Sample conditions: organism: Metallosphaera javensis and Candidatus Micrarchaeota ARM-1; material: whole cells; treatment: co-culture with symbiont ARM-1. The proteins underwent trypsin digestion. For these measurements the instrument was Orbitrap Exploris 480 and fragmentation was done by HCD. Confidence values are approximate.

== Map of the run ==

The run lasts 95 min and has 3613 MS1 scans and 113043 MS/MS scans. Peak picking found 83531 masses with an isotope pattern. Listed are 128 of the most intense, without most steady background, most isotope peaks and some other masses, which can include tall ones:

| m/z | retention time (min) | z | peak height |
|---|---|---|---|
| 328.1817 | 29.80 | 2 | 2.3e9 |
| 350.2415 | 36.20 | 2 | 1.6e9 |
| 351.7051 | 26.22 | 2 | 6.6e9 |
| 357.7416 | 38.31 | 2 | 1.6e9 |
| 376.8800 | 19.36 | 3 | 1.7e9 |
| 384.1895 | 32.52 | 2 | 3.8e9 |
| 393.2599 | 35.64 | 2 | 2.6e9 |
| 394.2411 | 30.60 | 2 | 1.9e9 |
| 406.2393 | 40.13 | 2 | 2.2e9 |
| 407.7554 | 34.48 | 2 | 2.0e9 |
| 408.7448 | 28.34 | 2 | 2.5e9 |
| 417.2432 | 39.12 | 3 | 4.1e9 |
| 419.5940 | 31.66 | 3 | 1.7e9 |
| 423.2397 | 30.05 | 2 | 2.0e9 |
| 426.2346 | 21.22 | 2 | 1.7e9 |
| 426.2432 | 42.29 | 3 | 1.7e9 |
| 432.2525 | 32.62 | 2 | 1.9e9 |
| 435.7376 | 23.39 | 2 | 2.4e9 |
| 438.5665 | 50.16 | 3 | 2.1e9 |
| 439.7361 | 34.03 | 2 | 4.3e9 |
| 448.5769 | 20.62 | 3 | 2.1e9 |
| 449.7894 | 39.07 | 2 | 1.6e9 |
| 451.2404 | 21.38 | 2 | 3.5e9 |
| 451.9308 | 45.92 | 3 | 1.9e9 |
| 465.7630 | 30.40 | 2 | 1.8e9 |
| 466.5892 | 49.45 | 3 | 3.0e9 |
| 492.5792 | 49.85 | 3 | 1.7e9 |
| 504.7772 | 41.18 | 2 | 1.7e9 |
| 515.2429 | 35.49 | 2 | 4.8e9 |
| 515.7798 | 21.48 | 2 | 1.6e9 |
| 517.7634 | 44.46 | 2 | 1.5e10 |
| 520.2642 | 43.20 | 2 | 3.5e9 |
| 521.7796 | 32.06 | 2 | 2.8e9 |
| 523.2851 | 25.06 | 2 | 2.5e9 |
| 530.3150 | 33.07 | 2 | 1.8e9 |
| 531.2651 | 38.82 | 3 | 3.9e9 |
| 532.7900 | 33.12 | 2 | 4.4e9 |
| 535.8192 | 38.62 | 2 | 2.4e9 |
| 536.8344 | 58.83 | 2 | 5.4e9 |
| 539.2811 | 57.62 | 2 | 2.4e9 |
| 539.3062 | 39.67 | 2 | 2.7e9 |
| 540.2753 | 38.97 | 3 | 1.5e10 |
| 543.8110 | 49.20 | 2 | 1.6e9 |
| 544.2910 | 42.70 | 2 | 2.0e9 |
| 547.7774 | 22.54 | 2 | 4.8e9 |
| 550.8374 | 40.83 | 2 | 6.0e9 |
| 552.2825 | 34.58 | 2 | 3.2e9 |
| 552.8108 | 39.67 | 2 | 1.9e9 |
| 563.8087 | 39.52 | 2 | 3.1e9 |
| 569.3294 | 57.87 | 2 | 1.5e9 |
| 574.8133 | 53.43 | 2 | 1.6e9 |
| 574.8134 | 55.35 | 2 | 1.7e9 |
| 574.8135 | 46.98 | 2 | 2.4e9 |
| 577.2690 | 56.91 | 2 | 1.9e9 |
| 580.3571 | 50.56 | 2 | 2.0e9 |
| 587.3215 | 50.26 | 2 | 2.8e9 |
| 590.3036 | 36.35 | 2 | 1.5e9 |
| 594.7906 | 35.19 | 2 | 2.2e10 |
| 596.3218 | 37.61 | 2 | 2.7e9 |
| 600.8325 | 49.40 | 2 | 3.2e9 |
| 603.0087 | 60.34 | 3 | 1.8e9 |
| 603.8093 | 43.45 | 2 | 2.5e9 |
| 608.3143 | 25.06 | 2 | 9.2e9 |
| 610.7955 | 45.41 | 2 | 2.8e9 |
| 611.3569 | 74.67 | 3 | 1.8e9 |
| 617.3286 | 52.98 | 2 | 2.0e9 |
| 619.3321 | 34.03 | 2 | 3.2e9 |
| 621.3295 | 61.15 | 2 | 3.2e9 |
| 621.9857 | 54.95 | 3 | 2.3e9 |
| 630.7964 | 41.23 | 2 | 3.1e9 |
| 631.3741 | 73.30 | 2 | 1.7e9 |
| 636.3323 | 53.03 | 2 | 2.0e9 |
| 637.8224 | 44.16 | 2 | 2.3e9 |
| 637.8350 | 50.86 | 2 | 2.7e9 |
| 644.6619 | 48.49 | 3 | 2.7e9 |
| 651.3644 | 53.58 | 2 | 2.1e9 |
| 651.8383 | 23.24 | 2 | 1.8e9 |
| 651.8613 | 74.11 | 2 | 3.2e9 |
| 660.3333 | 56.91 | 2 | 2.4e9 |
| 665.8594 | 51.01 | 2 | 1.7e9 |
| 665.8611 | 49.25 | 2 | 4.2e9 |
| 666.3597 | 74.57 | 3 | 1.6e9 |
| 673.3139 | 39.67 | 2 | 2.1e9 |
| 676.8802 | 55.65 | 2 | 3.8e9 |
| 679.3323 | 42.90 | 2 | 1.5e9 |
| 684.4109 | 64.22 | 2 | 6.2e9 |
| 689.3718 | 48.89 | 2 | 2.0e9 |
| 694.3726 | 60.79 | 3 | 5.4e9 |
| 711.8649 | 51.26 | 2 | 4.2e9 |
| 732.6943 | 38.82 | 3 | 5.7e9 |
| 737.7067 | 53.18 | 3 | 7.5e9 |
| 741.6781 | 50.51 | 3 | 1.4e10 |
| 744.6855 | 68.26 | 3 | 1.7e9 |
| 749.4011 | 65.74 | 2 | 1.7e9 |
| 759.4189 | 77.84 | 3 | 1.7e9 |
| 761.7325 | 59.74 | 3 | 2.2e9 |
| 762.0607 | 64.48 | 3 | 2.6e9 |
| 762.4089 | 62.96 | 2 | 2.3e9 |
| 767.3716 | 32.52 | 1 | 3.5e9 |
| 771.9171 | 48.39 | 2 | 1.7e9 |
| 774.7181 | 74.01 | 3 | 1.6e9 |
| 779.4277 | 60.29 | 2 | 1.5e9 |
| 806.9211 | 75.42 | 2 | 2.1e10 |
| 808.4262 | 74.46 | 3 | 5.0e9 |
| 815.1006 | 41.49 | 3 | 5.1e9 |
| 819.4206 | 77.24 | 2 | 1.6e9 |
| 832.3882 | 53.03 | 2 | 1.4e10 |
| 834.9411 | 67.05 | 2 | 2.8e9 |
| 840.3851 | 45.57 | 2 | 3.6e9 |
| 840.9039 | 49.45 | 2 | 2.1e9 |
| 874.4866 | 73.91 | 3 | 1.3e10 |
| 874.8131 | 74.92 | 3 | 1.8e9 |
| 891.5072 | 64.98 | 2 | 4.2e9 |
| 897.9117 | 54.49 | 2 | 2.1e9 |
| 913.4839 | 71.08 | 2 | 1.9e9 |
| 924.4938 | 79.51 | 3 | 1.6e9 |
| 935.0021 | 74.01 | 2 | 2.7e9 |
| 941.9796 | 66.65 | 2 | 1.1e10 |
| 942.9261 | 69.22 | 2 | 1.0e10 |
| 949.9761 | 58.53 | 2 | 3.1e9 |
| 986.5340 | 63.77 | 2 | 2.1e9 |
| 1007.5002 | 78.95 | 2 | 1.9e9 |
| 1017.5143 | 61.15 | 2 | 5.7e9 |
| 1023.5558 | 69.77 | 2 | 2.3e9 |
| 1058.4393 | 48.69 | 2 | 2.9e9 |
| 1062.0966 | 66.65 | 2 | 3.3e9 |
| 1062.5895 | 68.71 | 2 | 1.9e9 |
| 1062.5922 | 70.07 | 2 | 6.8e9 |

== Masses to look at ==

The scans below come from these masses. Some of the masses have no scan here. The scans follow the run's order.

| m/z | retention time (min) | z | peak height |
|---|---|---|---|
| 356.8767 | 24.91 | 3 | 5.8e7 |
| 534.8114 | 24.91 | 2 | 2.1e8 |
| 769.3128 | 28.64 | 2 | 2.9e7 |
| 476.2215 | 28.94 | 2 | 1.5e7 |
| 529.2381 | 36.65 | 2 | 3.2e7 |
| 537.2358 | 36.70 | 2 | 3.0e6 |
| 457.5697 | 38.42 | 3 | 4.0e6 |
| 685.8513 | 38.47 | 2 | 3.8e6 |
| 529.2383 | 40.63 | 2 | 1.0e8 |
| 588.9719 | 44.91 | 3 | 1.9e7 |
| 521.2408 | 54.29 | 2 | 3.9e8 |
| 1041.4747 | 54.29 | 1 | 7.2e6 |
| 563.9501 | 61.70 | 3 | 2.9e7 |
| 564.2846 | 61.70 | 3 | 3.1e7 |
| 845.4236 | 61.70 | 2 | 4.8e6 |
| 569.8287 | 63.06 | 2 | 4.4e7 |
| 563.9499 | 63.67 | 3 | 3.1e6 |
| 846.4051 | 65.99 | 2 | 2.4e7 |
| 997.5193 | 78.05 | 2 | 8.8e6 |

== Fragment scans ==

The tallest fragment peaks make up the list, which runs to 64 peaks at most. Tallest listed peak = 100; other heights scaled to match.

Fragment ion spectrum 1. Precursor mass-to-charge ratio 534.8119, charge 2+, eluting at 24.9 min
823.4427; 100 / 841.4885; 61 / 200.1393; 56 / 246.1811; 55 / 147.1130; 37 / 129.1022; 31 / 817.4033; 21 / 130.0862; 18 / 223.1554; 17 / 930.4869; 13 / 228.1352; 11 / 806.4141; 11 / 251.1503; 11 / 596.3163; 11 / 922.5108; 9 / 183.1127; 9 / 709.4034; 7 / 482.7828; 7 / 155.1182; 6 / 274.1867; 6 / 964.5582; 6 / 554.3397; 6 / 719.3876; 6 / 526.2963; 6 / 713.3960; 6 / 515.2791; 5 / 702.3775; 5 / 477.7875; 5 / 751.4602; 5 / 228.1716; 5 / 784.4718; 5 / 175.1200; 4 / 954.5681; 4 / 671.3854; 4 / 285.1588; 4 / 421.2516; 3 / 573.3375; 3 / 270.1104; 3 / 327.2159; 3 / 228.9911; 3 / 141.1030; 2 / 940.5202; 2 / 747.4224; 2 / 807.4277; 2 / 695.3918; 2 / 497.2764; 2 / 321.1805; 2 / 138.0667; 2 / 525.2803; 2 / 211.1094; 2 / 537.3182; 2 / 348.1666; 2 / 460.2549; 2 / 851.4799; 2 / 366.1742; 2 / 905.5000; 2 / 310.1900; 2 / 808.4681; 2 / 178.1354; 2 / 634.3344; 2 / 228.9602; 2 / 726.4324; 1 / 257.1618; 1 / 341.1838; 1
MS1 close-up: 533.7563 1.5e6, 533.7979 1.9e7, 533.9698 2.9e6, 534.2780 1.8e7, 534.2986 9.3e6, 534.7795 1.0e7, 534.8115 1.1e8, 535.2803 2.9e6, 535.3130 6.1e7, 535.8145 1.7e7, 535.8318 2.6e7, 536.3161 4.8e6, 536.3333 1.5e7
What each peak is:
- 147.1130: y(1)+
- 246.1811: y(2)+
- 515.2791: y(5)+
- 671.3854: y(6)+
- 784.4718: y(7)+
- 841.4885: y(8)+
- 421.2516: y(8)++
- 954.5681: y(9)+
- 477.7875: y(9)++
- 228.1352: b(2)+
- 285.1588: b(3)+
- 554.3397: b(5)+
- 823.4427: b(8)+
- 922.5108: b(9)+
- 129.1022: y(1)-H2O+
- 130.0862: y(1)-NH3+
- 228.1716: y(2)-H2O+
- 497.2764: y(5)-H2O+
- 211.1094: b(2)-NH3+
- 537.3182: b(5)-NH3+
- 806.4141: b(8)-NH3+
- 905.5000: b(9)-NH3+
- 200.1393: a(2)+
- 257.1618: a(3)+
- 526.2963: prec-NH3++
- 270.1104: internal PGD
- 327.2159: internal GLR
Top candidate: NLGLRPGDVK
Estimated probability: 99%
Alternative assignments: -
Probably mixed in: HLDEIGEVR/2 at m/z 534.28, with y(1)+ 175.1200, b(2)+ 251.1503, y(2)+ 274.1867, b(3)+ 366.1742, y(4)+ 460.2549, y(5)+ 573.3375, y(6)+ 702.3775, y(7)+ 817.4033, y(8)+ 930.4869

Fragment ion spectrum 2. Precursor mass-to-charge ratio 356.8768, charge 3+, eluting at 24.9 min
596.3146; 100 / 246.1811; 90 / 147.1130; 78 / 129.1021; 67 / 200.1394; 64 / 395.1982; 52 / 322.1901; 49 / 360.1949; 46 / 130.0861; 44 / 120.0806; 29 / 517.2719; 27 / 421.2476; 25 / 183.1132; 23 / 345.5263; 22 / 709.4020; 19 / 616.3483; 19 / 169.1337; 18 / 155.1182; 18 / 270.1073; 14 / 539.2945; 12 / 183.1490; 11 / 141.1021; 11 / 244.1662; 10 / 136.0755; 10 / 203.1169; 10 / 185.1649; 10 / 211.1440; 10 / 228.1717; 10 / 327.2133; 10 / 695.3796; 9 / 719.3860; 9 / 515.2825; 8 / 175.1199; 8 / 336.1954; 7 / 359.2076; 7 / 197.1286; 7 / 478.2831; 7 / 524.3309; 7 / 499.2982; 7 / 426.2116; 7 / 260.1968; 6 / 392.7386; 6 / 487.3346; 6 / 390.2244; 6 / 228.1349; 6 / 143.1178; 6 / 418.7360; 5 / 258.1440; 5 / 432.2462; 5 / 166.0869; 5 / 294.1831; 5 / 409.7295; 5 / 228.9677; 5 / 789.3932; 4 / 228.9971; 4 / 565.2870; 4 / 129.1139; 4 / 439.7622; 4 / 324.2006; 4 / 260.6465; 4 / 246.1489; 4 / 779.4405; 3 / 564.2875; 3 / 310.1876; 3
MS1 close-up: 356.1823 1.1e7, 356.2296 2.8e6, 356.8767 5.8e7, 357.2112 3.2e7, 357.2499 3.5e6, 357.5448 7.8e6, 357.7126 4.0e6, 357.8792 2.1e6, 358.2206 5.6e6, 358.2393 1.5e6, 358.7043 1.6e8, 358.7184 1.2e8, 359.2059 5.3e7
The same neutral mass as scan 1, in a different charge state and at about the same time. Shared peaks include that scan's b(2)+, y(1)+, y(2)+, y(5)+ and y(8)++.
What each peak is:
- 147.1130: y(1)+
- 246.1811: y(2)+
- 515.2825: y(5)+
- 258.1440: y(5)++
- 336.1954: y(6)++
- 392.7386: y(7)++
- 421.2476: y(8)++
- 228.1349: b(2)+
- 129.1021: y(1)-H2O+
- 130.0861: y(1)-NH3+
- 228.1717: y(2)-H2O+
- 200.1394: a(2)+
- 270.1073: internal PGD
- 327.2133: internal GLR
- 426.2116: internal RPGD
- 129.1139: imm R
Top candidate: NLGLRPGDVK
Estimated probability: 99%
Alternative assignments: -

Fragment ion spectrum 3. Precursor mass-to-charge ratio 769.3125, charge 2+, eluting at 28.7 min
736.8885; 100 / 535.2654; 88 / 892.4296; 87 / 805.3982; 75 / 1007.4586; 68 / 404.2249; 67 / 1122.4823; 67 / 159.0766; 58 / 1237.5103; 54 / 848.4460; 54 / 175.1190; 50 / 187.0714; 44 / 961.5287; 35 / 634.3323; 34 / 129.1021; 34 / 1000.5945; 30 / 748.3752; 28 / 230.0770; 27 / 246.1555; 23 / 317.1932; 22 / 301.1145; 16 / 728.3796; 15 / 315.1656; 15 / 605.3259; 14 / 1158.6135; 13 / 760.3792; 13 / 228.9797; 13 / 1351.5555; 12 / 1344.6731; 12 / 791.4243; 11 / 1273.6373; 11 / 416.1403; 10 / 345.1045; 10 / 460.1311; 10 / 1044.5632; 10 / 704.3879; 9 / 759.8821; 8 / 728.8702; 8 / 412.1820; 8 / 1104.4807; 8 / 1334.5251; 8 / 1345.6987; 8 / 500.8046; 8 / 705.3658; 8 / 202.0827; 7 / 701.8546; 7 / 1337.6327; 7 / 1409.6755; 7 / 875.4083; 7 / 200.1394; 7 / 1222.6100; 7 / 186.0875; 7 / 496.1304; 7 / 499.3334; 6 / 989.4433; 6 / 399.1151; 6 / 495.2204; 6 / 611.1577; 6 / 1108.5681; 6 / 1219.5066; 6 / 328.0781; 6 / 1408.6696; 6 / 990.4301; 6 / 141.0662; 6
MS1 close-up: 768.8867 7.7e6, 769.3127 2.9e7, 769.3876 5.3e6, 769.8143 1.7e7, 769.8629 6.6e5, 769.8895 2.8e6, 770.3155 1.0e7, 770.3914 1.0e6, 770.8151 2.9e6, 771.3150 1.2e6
What each peak is:
- 175.1190: y(1)+
- 246.1555: y(2)+
- 317.1932: y(3)+
- 404.2249: y(4)+
- 535.2654: y(5)+
- 634.3323: y(6)+
- 748.3752: y(7)+
- 805.3982: y(8)+
- 892.4296: y(9)+
- 1007.4586: y(10)+
- 1122.4823: y(11)+
- 1237.5103: y(12)+
- 1351.5555: y(13)+
- 187.0714: b(2)+
- 301.1145: b(3)+
- 416.1403: b(4)+
- 875.4083: y(9)-NH3+
- 989.4433: y(10)-H2O+
- 990.4301: y(10)-NH3+
- 1104.4807: y(11)-H2O+
- 1219.5066: y(12)-H2O+
- 1334.5251: y(13)-NH3+
- 399.1151: b(4)-NH3+
- 159.0766: a(2)+
- 186.0875: internal AN
- 202.0827: internal ND-CO
- 230.0770: internal ND
- 345.1045: internal NDD
- 460.1311: internal NDDD
Top candidate: DANDDDSGNVMSAAR
Estimated probability: 99%
Alternative assignments: -
Probably mixed in: KADNM[Oxidation]IGSVTSIER/2 at m/z 768.89, with b(2)+ 200.1394, b(3)+ 315.1656, y(5)+ 605.3259, y(7)+ 791.4243, y(8)+ 848.4460, y(9)+ 961.5287, y(10)+ 1108.5681, y(11)+ 1222.6100, y(12)+ 1337.6327, y(13)+ 1408.6696

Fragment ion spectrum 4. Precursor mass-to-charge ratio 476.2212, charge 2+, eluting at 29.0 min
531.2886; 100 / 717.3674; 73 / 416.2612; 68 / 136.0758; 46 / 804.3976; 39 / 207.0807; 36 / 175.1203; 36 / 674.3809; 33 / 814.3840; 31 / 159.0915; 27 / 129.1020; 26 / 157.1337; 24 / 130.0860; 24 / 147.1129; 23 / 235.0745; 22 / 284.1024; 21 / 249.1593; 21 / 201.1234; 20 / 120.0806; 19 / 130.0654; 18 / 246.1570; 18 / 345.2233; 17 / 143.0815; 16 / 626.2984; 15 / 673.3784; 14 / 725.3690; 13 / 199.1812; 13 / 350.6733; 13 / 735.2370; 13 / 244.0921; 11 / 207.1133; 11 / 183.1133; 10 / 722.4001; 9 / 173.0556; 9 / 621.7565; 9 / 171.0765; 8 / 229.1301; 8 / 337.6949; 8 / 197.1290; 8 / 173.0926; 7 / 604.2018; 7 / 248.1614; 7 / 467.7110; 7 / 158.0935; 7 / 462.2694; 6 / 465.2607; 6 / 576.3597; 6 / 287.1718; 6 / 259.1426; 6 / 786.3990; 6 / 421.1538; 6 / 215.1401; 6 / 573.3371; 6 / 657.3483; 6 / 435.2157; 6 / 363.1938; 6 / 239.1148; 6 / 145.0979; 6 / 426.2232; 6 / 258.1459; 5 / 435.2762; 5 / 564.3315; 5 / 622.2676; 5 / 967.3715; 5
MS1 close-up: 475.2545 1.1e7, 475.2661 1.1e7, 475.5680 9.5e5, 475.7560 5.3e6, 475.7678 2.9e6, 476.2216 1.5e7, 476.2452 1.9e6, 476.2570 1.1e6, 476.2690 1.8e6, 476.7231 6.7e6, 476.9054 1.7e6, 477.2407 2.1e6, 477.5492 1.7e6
What each peak is:
- 175.1203: y(1)+
- 246.1570: y(2)+
- 345.2233: y(3)+
- 416.2612: y(4)+
- 531.2886: y(5)+
- 717.3674: y(6)+
- 804.3976: y(7)+
- 235.0745: b(2)+
- 421.1538: b(3)+
- 158.0935: y(1)-NH3+
- 229.1301: y(2)-NH3+
- 350.6733: y(6)-NH3++
- 171.0765: b(2)-CH4SO+
- 207.0807: a(2)+
- 467.7110: prec-NH3++
- 159.0915: imm W
Top candidate: M[Oxidation]SWDAVAR
Estimated probability: 99%
Alternative assignments: -

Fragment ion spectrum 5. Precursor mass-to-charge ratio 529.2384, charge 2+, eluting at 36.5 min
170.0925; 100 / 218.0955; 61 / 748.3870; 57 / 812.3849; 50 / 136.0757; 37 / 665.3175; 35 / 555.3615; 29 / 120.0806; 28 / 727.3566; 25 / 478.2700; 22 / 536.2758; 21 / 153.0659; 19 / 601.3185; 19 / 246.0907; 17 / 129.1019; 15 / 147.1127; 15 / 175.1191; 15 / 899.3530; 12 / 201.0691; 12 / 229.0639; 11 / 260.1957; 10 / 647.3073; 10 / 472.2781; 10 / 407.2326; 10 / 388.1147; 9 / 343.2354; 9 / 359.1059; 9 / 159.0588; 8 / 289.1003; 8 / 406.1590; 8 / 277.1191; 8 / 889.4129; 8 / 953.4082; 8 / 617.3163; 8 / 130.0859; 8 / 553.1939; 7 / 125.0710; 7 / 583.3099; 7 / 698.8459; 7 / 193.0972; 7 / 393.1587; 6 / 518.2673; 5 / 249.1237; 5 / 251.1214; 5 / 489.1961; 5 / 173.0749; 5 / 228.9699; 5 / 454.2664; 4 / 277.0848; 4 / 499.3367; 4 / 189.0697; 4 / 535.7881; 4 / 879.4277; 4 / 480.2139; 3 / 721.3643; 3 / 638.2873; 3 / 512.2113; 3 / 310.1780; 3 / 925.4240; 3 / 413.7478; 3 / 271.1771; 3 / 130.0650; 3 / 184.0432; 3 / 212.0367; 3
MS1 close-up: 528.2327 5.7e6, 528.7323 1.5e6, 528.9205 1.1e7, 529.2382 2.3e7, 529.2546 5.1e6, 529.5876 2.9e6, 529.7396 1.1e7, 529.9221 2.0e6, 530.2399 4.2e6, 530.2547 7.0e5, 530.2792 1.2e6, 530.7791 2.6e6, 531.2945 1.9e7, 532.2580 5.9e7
What each peak is:
- 147.1127: y(1)+
- 260.1957: y(2)+
- 407.2326: y(3)+
- 536.2758: y(4)+
- 665.3175: y(5)+
- 812.3849: y(6)+
- 246.0907: b(2)+
- 393.1587: b(3)+
- 129.1019: y(1)-H2O+
- 130.0859: y(1)-NH3+
- 343.2354: y(3)-CH4SO+
- 472.2781: y(4)-CH4SO+
- 518.2673: y(4)-H2O+
- 601.3185: y(5)-CH4SO+
- 647.3073: y(5)-H2O+
- 748.3870: y(6)-CH4SO+
- 879.4277: y(7)-CH4SO+
- 925.4240: y(7)-H2O+
- 229.0639: b(2)-NH3+
- 218.0955: a(2)+
- 406.1590: internal FEE
- 553.1939: internal FEEM[Oxidation]
- 120.0806: imm F
Top candidate: NMFEEM[Oxidation]LK
Estimated probability: 99%
Alternative assignments: -

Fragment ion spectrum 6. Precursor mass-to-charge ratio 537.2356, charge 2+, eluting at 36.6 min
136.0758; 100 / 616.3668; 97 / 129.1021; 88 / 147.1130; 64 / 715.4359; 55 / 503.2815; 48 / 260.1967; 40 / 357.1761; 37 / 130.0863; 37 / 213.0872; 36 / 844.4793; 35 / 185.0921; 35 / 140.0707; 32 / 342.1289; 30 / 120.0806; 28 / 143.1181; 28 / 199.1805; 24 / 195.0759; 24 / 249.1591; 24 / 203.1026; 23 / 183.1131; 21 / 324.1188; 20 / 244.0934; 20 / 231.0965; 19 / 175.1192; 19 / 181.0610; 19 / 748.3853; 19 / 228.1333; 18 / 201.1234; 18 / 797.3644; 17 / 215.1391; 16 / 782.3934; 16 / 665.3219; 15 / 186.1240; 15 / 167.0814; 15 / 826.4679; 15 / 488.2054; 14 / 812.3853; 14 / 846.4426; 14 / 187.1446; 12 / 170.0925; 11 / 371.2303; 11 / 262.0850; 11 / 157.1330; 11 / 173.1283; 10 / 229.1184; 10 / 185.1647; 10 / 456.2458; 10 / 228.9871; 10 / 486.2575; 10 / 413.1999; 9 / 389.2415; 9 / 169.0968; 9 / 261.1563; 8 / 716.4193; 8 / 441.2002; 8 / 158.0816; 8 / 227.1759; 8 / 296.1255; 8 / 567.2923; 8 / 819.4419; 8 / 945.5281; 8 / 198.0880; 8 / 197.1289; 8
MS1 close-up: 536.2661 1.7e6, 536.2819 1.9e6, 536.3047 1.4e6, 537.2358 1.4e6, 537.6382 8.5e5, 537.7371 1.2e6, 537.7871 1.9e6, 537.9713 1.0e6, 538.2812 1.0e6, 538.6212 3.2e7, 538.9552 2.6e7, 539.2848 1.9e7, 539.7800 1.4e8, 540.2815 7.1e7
Against scan 5, this peptide measures about 15.99 Da heavier. The peaks in common include that scan's y(1)+, y(2)+, y(5)+ and y(6)+. Shifted by that mass: scan 5's b(2)+ to 262.0850.
What each peak is:
- 147.1130: y(1)+
- 260.1967: y(2)+
- 665.3219: y(5)+
- 812.3853: y(6)+
- 262.0850: b(2)+
- 129.1021: y(1)-H2O+
- 130.0863: y(1)-NH3+
- 748.3853: y(6)-CH4SO+
- 198.0880: b(2)-CH4SO+
- 120.0806: imm F
Top candidate: NM[Oxidation]FEEM[Oxidation]LK
Estimated probability: 90%
Alternative assignments: -

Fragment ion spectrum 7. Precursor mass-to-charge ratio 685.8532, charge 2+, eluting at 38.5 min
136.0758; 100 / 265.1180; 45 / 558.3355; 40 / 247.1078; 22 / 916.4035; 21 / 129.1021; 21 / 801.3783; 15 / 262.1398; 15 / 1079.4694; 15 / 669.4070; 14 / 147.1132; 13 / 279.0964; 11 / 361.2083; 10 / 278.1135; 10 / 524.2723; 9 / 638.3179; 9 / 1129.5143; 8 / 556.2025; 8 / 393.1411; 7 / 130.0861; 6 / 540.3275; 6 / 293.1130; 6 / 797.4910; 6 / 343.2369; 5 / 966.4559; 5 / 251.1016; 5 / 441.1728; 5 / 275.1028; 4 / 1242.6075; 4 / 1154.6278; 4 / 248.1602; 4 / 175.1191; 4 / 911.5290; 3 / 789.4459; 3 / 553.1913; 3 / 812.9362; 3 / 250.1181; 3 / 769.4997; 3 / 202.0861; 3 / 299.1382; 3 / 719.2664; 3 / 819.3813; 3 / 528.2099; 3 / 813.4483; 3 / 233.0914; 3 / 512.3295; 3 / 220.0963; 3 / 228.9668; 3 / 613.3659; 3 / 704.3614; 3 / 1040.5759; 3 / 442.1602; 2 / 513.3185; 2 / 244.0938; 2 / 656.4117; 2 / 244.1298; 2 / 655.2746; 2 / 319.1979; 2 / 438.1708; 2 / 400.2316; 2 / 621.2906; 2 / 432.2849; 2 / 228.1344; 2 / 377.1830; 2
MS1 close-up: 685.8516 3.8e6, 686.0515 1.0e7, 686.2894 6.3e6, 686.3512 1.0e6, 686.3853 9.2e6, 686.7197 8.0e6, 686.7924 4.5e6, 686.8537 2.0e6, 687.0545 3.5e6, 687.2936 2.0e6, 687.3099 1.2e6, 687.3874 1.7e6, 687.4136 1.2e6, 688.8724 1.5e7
What each peak is:
- 175.1191: y(1)+
- 704.3614: y(6)+
- 819.3813: y(7)+
- 966.4559: y(8)+
- 1129.5143: y(9)+
- 1242.6075: y(10)+
- 801.3783: y(7)-H2O+
- 136.0758: imm Y
Top candidate: KLYFDEISAER
Estimated probability: 99%
Alternative assignments: -

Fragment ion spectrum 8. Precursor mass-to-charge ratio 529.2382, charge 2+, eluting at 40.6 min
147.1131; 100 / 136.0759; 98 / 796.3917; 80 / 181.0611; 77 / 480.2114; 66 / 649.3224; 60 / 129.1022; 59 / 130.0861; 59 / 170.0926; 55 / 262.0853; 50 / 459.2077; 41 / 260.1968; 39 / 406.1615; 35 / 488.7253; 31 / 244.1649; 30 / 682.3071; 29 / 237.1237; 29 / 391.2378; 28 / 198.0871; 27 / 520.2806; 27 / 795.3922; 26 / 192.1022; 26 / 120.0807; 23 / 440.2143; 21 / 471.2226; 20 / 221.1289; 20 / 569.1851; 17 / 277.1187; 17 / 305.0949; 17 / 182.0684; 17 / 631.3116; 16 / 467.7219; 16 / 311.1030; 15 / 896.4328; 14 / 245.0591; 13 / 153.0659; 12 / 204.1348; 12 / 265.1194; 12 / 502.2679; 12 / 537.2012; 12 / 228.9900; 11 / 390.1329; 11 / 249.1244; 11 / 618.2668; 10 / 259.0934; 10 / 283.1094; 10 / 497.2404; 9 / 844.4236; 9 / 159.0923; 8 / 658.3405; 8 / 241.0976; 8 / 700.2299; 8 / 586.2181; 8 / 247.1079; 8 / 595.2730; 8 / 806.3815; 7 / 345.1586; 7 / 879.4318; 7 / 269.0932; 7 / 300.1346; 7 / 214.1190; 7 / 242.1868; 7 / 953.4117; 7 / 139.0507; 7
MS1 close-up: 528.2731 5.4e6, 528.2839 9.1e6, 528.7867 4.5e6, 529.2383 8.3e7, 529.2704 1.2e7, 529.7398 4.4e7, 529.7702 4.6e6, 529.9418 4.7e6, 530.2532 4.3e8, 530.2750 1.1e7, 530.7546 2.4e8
Relative to scan 6, the neutral mass is about 15.99 Da lighter. Shared peaks include scan 6's b(2)+, y(1)+ and y(2)+. Moved by the same mass: scan 6's y(5)+ to 649.3224, y(6)+ to 796.3917.
What each peak is:
- 147.1131: y(1)+
- 260.1968: y(2)+
- 391.2378: y(3)+
- 520.2806: y(4)+
- 649.3224: y(5)+
- 796.3917: y(6)+
- 262.0853: b(2)+
- 129.1022: y(1)-H2O+
- 130.0861: y(1)-NH3+
- 242.1868: y(2)-H2O+
- 502.2679: y(4)-H2O+
- 631.3116: y(5)-H2O+
- 879.4318: y(7)-CH4SO+
- 198.0871: b(2)-CH4SO+
- 245.0591: b(2)-NH3+
- 345.1586: b(3)-CH4SO+
- 497.2404: prec-CH4SO++
- 390.1329: internal EEM
- 406.1615: internal FEE
- 537.2012: internal FEEM
- 120.0807: imm F
Top candidate: NM[Oxidation]FEEMLK
Estimated probability: 99%
Alternative assignments: -

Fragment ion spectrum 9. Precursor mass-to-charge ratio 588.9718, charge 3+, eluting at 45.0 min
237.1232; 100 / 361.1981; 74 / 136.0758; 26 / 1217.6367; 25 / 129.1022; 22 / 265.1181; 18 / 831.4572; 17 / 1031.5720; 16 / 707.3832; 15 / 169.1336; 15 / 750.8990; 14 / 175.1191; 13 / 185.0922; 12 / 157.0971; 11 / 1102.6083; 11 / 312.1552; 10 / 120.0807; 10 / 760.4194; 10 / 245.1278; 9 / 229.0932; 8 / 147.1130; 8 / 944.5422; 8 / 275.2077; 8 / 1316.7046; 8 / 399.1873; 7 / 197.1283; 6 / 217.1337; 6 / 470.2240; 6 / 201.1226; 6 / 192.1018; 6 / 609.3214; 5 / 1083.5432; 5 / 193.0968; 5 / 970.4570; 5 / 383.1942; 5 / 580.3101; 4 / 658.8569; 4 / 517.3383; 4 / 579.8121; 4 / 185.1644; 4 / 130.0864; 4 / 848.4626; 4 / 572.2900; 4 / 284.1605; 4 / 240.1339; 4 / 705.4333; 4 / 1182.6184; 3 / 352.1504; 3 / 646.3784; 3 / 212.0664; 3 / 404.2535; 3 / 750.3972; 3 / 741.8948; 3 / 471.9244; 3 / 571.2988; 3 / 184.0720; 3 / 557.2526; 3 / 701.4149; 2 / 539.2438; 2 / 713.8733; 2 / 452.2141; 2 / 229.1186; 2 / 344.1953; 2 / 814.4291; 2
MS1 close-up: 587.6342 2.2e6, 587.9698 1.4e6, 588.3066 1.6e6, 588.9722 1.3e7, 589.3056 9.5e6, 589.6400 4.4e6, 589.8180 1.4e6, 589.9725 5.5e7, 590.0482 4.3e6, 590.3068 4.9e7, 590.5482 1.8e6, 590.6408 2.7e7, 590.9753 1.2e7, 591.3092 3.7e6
What each peak is:
- 147.1130: y(1)+
- 275.2077: y(2)+
- 404.2535: y(3)+
- 517.3383: y(4)+
- 646.3784: y(5)+
- 760.4194: y(6)+
- 831.4572: y(7)+
- 944.5422: y(8)+
- 1031.5720: y(9)+
- 1102.6083: y(10)+
- 1217.6367: y(11)+
- 609.3214: y(11)++
- 1316.7046: y(12)+
- 658.8569: y(12)++
- 707.3832: y(13)++
- 471.9244: y(13)+++
- 750.8990: y(14)++
- 265.1181: b(2)+
- 352.1504: b(3)+
- 129.1022: y(1)-H2O+
- 130.0864: y(1)-NH3+
- 814.4291: y(7)-NH3+
- 741.8948: y(14)-H2O++
- 237.1232: a(2)+
- 157.0971: internal SP-CO
- 169.1336: internal PV-CO
- 185.0922: internal SP
- 197.1283: internal PV
- 201.1226: internal SL
- 284.1605: internal SPV
- 312.1552: internal PVD
- 383.1942: internal PVDA
- 399.1873: internal SPVD
- 470.2240: internal PVDAS
- 136.0758: imm Y
Top candidate: TYSPVDASLANELEKK
Estimated probability: 99%
Alternative assignments: -

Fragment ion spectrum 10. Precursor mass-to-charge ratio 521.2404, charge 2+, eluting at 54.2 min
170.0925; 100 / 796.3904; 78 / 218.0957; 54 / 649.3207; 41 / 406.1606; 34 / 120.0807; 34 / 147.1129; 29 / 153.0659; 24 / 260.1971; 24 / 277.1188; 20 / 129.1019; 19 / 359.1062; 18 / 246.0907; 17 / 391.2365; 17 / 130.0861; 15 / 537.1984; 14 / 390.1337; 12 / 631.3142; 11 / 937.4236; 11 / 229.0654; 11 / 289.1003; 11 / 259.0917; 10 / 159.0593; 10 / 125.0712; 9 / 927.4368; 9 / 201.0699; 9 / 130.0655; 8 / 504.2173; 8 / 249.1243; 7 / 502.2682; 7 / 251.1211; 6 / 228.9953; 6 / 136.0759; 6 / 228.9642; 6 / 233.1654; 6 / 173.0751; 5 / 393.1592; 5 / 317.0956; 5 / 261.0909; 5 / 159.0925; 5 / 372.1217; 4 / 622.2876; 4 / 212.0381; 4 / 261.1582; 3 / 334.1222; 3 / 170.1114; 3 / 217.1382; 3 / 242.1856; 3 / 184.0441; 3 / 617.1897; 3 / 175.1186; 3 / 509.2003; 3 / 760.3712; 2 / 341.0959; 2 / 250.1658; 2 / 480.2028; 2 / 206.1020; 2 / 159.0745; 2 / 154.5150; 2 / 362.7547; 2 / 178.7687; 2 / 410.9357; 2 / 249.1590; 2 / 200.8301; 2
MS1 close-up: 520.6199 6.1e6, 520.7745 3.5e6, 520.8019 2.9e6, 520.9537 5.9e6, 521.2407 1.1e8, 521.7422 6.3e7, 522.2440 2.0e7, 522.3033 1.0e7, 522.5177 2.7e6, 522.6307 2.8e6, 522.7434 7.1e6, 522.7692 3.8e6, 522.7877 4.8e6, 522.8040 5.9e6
Against scan 8, this peptide measures about 16.00 Da lighter. The peaks in common include scan 8's y(1)+, y(2)+, y(3)+, y(5)+ and y(6)+. Moved by the same mass: that scan's b(2)+ to 246.0907.
What each peak is:
- 147.1129: y(1)+
- 260.1971: y(2)+
- 391.2365: y(3)+
- 649.3207: y(5)+
- 796.3904: y(6)+
- 927.4368: y(7)+
- 246.0907: b(2)+
- 393.1592: b(3)+
- 129.1019: y(1)-H2O+
- 130.0861: y(1)-NH3+
- 242.1856: y(2)-H2O+
- 502.2682: y(4)-H2O+
- 631.3142: y(5)-H2O+
- 229.0654: b(2)-NH3+
- 218.0957: a(2)+
- 249.1243: internal FE-CO
- 259.0917: internal EE
- 261.0909: internal EM
- 277.1188: internal FE
- 372.1217: internal EEM-H2O
- 390.1337: internal EEM
- 406.1606: internal FEE
- 537.1984: internal MFEE
- 120.0807: imm F
Top candidate: NMFEEMLK
Estimated probability: 99%
Alternative assignments: -

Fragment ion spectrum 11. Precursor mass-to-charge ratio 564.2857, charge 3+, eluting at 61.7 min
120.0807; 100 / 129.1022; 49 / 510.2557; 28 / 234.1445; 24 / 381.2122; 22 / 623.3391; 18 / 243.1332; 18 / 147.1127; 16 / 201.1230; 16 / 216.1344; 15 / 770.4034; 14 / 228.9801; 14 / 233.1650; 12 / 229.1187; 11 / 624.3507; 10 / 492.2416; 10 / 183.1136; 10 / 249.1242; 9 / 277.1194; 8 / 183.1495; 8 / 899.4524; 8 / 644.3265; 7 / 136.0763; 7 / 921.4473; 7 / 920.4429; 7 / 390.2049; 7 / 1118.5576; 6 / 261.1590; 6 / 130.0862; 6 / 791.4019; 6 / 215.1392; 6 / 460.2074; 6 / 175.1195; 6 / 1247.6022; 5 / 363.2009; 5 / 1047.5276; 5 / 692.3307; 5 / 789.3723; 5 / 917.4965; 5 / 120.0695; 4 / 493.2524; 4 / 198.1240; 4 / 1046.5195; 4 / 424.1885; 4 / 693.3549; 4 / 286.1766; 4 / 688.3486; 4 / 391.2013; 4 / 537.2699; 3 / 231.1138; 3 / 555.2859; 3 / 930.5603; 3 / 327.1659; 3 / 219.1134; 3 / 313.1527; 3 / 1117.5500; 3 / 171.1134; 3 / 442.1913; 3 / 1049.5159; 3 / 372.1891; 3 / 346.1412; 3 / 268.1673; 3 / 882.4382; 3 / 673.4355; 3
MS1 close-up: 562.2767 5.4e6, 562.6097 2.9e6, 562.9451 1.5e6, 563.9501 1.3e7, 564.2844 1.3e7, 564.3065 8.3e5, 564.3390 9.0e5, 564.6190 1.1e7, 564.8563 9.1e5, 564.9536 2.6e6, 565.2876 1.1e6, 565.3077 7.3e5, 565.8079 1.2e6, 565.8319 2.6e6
What each peak is:
- 147.1127: y(1)+
- 234.1445: y(2)+
- 381.2122: y(3)+
- 510.2557: y(4)+
- 623.3391: y(5)+
- 770.4034: y(6)+
- 899.4524: y(7)+
- 1046.5195: y(8)+
- 1117.5500: y(9)+
- 229.1187: b(2)+
- 644.3265: b(6)+
- 791.4019: b(7)+
- 920.4429: b(8)+
- 129.1022: y(1)-H2O+
- 130.0862: y(1)-NH3+
- 216.1344: y(2)-H2O+
- 363.2009: y(3)-H2O+
- 492.2416: y(4)-H2O+
- 201.1230: a(2)+
- 215.1392: internal IE-CO
- 219.1134: internal AF
- 233.1650: internal FI-CO
- 243.1332: internal IE
- 249.1242: internal FE-CO
- 261.1590: internal FI
- 277.1194: internal FE
- 372.1891: internal EFI-H2O
- 390.2049: internal EFI
- 424.1885: internal FEF
- 460.2074: internal DSKE
- 537.2699: internal FEFI
- 120.0807: imm F
- 921.4473: b(8)+ isotope
- 1047.5276: y(8)+ isotope
- 1118.5576: y(9)+ isotope
Top candidate: LDSKEAFEFIEFSK at M+1
Estimated probability: 99%
Alternative assignments: -

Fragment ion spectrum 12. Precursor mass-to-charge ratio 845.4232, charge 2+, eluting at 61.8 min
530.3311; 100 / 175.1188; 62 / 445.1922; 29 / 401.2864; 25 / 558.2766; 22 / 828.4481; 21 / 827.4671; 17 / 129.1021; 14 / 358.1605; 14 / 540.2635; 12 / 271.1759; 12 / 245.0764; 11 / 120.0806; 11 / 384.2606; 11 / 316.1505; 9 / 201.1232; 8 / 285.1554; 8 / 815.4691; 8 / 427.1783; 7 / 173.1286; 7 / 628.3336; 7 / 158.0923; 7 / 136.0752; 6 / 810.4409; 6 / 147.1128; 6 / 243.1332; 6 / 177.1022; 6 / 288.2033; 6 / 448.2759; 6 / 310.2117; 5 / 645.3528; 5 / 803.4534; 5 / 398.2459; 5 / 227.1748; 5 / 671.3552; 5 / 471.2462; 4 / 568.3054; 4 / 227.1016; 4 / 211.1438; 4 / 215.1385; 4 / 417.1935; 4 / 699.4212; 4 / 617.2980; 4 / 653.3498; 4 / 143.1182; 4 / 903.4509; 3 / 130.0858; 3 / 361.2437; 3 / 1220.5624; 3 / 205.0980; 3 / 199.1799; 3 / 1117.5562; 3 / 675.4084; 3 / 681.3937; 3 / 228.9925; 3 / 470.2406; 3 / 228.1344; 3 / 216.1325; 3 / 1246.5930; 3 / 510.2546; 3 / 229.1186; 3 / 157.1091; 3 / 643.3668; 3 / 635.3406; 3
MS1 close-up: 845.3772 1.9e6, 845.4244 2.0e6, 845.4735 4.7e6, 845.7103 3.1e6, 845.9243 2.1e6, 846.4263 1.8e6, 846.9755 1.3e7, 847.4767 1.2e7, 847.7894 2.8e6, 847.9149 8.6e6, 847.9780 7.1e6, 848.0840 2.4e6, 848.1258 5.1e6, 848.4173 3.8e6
What each peak is:
- 147.1128: y(1)+
- 510.2546: y(4)+
- 1117.5562: y(9)+
- 1246.5930: y(10)+
- 229.1186: b(2)+
- 316.1505: b(3)+
- 129.1021: y(1)-H2O+
- 130.0858: y(1)-NH3+
- 216.1325: y(2)-H2O+
- 201.1232: a(2)+
- 120.0806: imm F
Top candidate: LDSKEAFEFIEFSK
Estimated probability: 90%
Alternative assignments: -

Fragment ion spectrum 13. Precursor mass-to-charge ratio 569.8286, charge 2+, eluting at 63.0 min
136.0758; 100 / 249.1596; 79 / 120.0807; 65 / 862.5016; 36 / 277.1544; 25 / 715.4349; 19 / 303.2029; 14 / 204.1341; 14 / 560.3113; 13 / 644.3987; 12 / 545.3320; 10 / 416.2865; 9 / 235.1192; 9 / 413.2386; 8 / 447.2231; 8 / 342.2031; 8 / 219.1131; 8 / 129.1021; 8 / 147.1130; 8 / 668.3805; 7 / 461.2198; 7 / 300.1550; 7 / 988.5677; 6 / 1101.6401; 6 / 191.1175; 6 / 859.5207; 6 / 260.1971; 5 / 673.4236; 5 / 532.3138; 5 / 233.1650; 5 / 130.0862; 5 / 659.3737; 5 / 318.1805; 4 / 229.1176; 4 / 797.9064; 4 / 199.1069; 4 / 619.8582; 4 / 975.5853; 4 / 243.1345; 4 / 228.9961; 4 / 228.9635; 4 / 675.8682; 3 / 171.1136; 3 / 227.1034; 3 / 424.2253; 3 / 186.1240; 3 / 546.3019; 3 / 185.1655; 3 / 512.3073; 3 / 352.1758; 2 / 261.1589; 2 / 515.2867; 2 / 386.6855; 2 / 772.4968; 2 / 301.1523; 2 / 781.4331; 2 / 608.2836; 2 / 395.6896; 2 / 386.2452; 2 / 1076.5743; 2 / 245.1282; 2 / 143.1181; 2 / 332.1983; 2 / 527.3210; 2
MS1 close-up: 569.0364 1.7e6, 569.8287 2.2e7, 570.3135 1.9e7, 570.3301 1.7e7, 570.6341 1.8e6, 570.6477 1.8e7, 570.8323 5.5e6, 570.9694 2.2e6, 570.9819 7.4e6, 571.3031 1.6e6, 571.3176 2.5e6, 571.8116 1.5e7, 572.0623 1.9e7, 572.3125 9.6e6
What each peak is:
- 147.1130: y(1)+
- 204.1341: y(2)+
- 303.2029: y(3)+
- 416.2865: y(4)+
- 545.3320: y(5)+
- 644.3987: y(6)+
- 715.4349: y(7)+
- 862.5016: y(8)+
- 975.5853: y(9)+
- 277.1544: b(2)+
- 424.2253: b(3)+
- 129.1021: y(1)-H2O+
- 130.0862: y(1)-NH3+
- 186.1240: y(2)-H2O+
- 527.3210: y(5)-H2O+
- 249.1596: a(2)+
- 143.1181: internal AV-CO
- 171.1136: internal AV
- 191.1175: internal FA-CO
- 219.1131: internal FA
- 229.1176: internal VE
- 233.1650: internal LF-CO
- 243.1345: internal EL
- 261.1589: internal LF
- 300.1550: internal AVE
- 318.1805: internal FAV
- 332.1983: internal LFA
- 342.2031: internal VEL
- 413.2386: internal AVEL
- 447.2231: internal FAVE
- 120.0807: imm F
- 136.0758: imm Y
Top candidate: YLFAVELVGK
Estimated probability: 99%
Alternative assignments: -
Probably mixed in: FPEPHIESVLSNVIK/3 at m/z 570.31, with b(2)+ 245.1282, y(2)+ 260.1971, b(5)+ 608.2836, y(6)+ 673.4236, y(7)+ 772.4968, y(8)+ 859.5207, y(9)+ 988.5677

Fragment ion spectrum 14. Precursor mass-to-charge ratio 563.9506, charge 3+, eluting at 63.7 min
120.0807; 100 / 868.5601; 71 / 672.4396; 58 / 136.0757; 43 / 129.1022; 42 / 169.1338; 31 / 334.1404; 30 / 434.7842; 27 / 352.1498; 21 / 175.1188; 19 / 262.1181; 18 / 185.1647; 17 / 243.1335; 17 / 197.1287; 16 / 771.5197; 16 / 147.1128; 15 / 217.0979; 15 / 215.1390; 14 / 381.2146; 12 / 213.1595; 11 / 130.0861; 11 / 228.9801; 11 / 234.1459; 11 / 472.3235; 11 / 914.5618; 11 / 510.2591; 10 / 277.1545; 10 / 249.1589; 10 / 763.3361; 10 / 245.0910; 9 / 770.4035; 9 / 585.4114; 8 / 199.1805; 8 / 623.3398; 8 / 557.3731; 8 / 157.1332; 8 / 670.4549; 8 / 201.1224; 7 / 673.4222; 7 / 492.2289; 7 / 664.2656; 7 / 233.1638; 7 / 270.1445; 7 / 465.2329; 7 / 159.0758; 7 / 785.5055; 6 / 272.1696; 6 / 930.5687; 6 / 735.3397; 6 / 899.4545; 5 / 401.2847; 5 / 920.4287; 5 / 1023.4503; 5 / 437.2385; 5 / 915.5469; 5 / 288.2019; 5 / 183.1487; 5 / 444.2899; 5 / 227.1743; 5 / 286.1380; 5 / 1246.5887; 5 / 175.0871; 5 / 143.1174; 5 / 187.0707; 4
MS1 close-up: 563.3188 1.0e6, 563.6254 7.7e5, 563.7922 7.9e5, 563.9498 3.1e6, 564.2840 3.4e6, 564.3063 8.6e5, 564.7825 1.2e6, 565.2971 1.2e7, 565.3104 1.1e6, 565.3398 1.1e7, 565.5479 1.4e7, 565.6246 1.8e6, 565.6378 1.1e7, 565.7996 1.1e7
The same neutral mass as scan 12, at another charge, but 2 min later. The peaks in common include that scan's y(1)+, y(4)+ and y(10)+.
What each peak is:
- 147.1128: y(1)+
- 234.1459: y(2)+
- 381.2146: y(3)+
- 510.2591: y(4)+
- 623.3398: y(5)+
- 770.4035: y(6)+
- 899.4545: y(7)+
- 1246.5887: y(10)+
- 920.4287: b(8)+
- 129.1022: y(1)-H2O+
- 130.0861: y(1)-NH3+
- 201.1224: a(2)+
- 120.0807: imm F
Top candidate: LDSKEAFEFIEFSK
Estimated probability: 99%
Alternative assignments: -

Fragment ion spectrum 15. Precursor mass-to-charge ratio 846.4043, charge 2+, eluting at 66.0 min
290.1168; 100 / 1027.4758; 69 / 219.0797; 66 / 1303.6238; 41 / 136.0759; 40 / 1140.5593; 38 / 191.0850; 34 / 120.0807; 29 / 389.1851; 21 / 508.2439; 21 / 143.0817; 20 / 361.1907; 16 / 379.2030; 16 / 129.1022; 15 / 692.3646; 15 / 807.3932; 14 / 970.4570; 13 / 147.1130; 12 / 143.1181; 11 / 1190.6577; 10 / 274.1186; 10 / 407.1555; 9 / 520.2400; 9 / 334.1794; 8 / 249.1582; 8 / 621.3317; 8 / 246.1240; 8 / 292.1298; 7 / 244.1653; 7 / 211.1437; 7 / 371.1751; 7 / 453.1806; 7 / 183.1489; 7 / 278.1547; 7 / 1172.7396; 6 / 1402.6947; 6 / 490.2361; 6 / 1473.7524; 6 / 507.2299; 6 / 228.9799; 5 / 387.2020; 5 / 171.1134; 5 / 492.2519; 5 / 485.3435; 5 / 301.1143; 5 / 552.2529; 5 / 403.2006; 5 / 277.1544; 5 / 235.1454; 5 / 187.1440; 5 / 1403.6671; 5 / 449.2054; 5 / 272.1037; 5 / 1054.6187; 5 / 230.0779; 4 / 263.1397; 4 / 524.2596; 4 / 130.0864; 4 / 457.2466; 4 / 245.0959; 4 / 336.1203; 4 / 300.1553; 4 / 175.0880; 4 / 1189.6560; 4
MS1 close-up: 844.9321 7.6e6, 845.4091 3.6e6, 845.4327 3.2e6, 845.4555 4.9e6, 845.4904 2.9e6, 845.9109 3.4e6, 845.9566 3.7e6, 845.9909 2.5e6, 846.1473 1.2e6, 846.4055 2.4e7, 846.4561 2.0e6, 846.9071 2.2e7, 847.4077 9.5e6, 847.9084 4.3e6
What each peak is: no ion series assigned
Top candidate: unknown

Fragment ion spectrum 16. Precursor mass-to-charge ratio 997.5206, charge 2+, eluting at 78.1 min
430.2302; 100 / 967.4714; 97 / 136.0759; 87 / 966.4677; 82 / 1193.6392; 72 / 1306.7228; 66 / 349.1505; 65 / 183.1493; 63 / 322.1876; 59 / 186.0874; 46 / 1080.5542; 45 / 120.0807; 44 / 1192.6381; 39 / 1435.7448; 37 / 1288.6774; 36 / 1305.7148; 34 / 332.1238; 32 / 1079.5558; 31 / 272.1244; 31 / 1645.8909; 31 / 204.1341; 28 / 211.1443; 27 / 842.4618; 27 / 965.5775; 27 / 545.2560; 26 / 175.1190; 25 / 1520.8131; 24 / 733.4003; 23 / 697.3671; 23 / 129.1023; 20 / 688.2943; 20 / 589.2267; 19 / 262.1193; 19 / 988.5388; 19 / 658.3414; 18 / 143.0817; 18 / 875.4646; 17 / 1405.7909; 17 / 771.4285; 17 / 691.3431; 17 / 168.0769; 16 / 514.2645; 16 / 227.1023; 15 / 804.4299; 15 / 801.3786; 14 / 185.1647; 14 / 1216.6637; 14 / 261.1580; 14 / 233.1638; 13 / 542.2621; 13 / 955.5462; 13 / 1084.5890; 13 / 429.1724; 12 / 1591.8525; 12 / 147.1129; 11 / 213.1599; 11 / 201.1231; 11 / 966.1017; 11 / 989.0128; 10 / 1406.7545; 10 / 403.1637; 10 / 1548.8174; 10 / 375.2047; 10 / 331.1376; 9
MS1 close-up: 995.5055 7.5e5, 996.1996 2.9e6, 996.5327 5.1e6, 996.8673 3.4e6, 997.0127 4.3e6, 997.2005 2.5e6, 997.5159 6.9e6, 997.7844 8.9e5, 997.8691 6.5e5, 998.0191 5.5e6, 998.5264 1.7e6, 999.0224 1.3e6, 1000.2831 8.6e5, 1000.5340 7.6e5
What each peak is: no ion series assigned
Top candidate: no confident match

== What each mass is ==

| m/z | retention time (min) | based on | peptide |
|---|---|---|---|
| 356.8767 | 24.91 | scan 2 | NLGLRPGDVK |
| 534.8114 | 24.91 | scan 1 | NLGLRPGDVK |
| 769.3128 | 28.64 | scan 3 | DANDDDSGNVMSAAR |
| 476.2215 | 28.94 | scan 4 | M[Oxidation]SWDAVAR |
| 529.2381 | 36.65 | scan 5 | NMFEEM[Oxidation]LK |
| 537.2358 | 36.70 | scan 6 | NM[Oxidation]FEEM[Oxidation]LK |
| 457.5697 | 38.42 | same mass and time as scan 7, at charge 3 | KLYFDEISAER |
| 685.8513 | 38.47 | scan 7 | KLYFDEISAER |
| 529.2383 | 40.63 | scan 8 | NM[Oxidation]FEEMLK |
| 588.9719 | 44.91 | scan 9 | TYSPVDASLANELEKK |
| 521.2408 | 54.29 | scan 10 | NMFEEMLK |
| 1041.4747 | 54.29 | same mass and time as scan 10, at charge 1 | NMFEEMLK |
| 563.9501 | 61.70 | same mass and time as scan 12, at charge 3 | LDSKEAFEFIEFSK |
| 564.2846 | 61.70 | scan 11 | LDSKEAFEFIEFSK at M+1 |
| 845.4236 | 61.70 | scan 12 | LDSKEAFEFIEFSK |
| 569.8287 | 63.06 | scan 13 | YLFAVELVGK |
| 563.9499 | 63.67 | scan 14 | LDSKEAFEFIEFSK |
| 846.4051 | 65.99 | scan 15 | not assigned |
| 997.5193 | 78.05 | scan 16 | not assigned |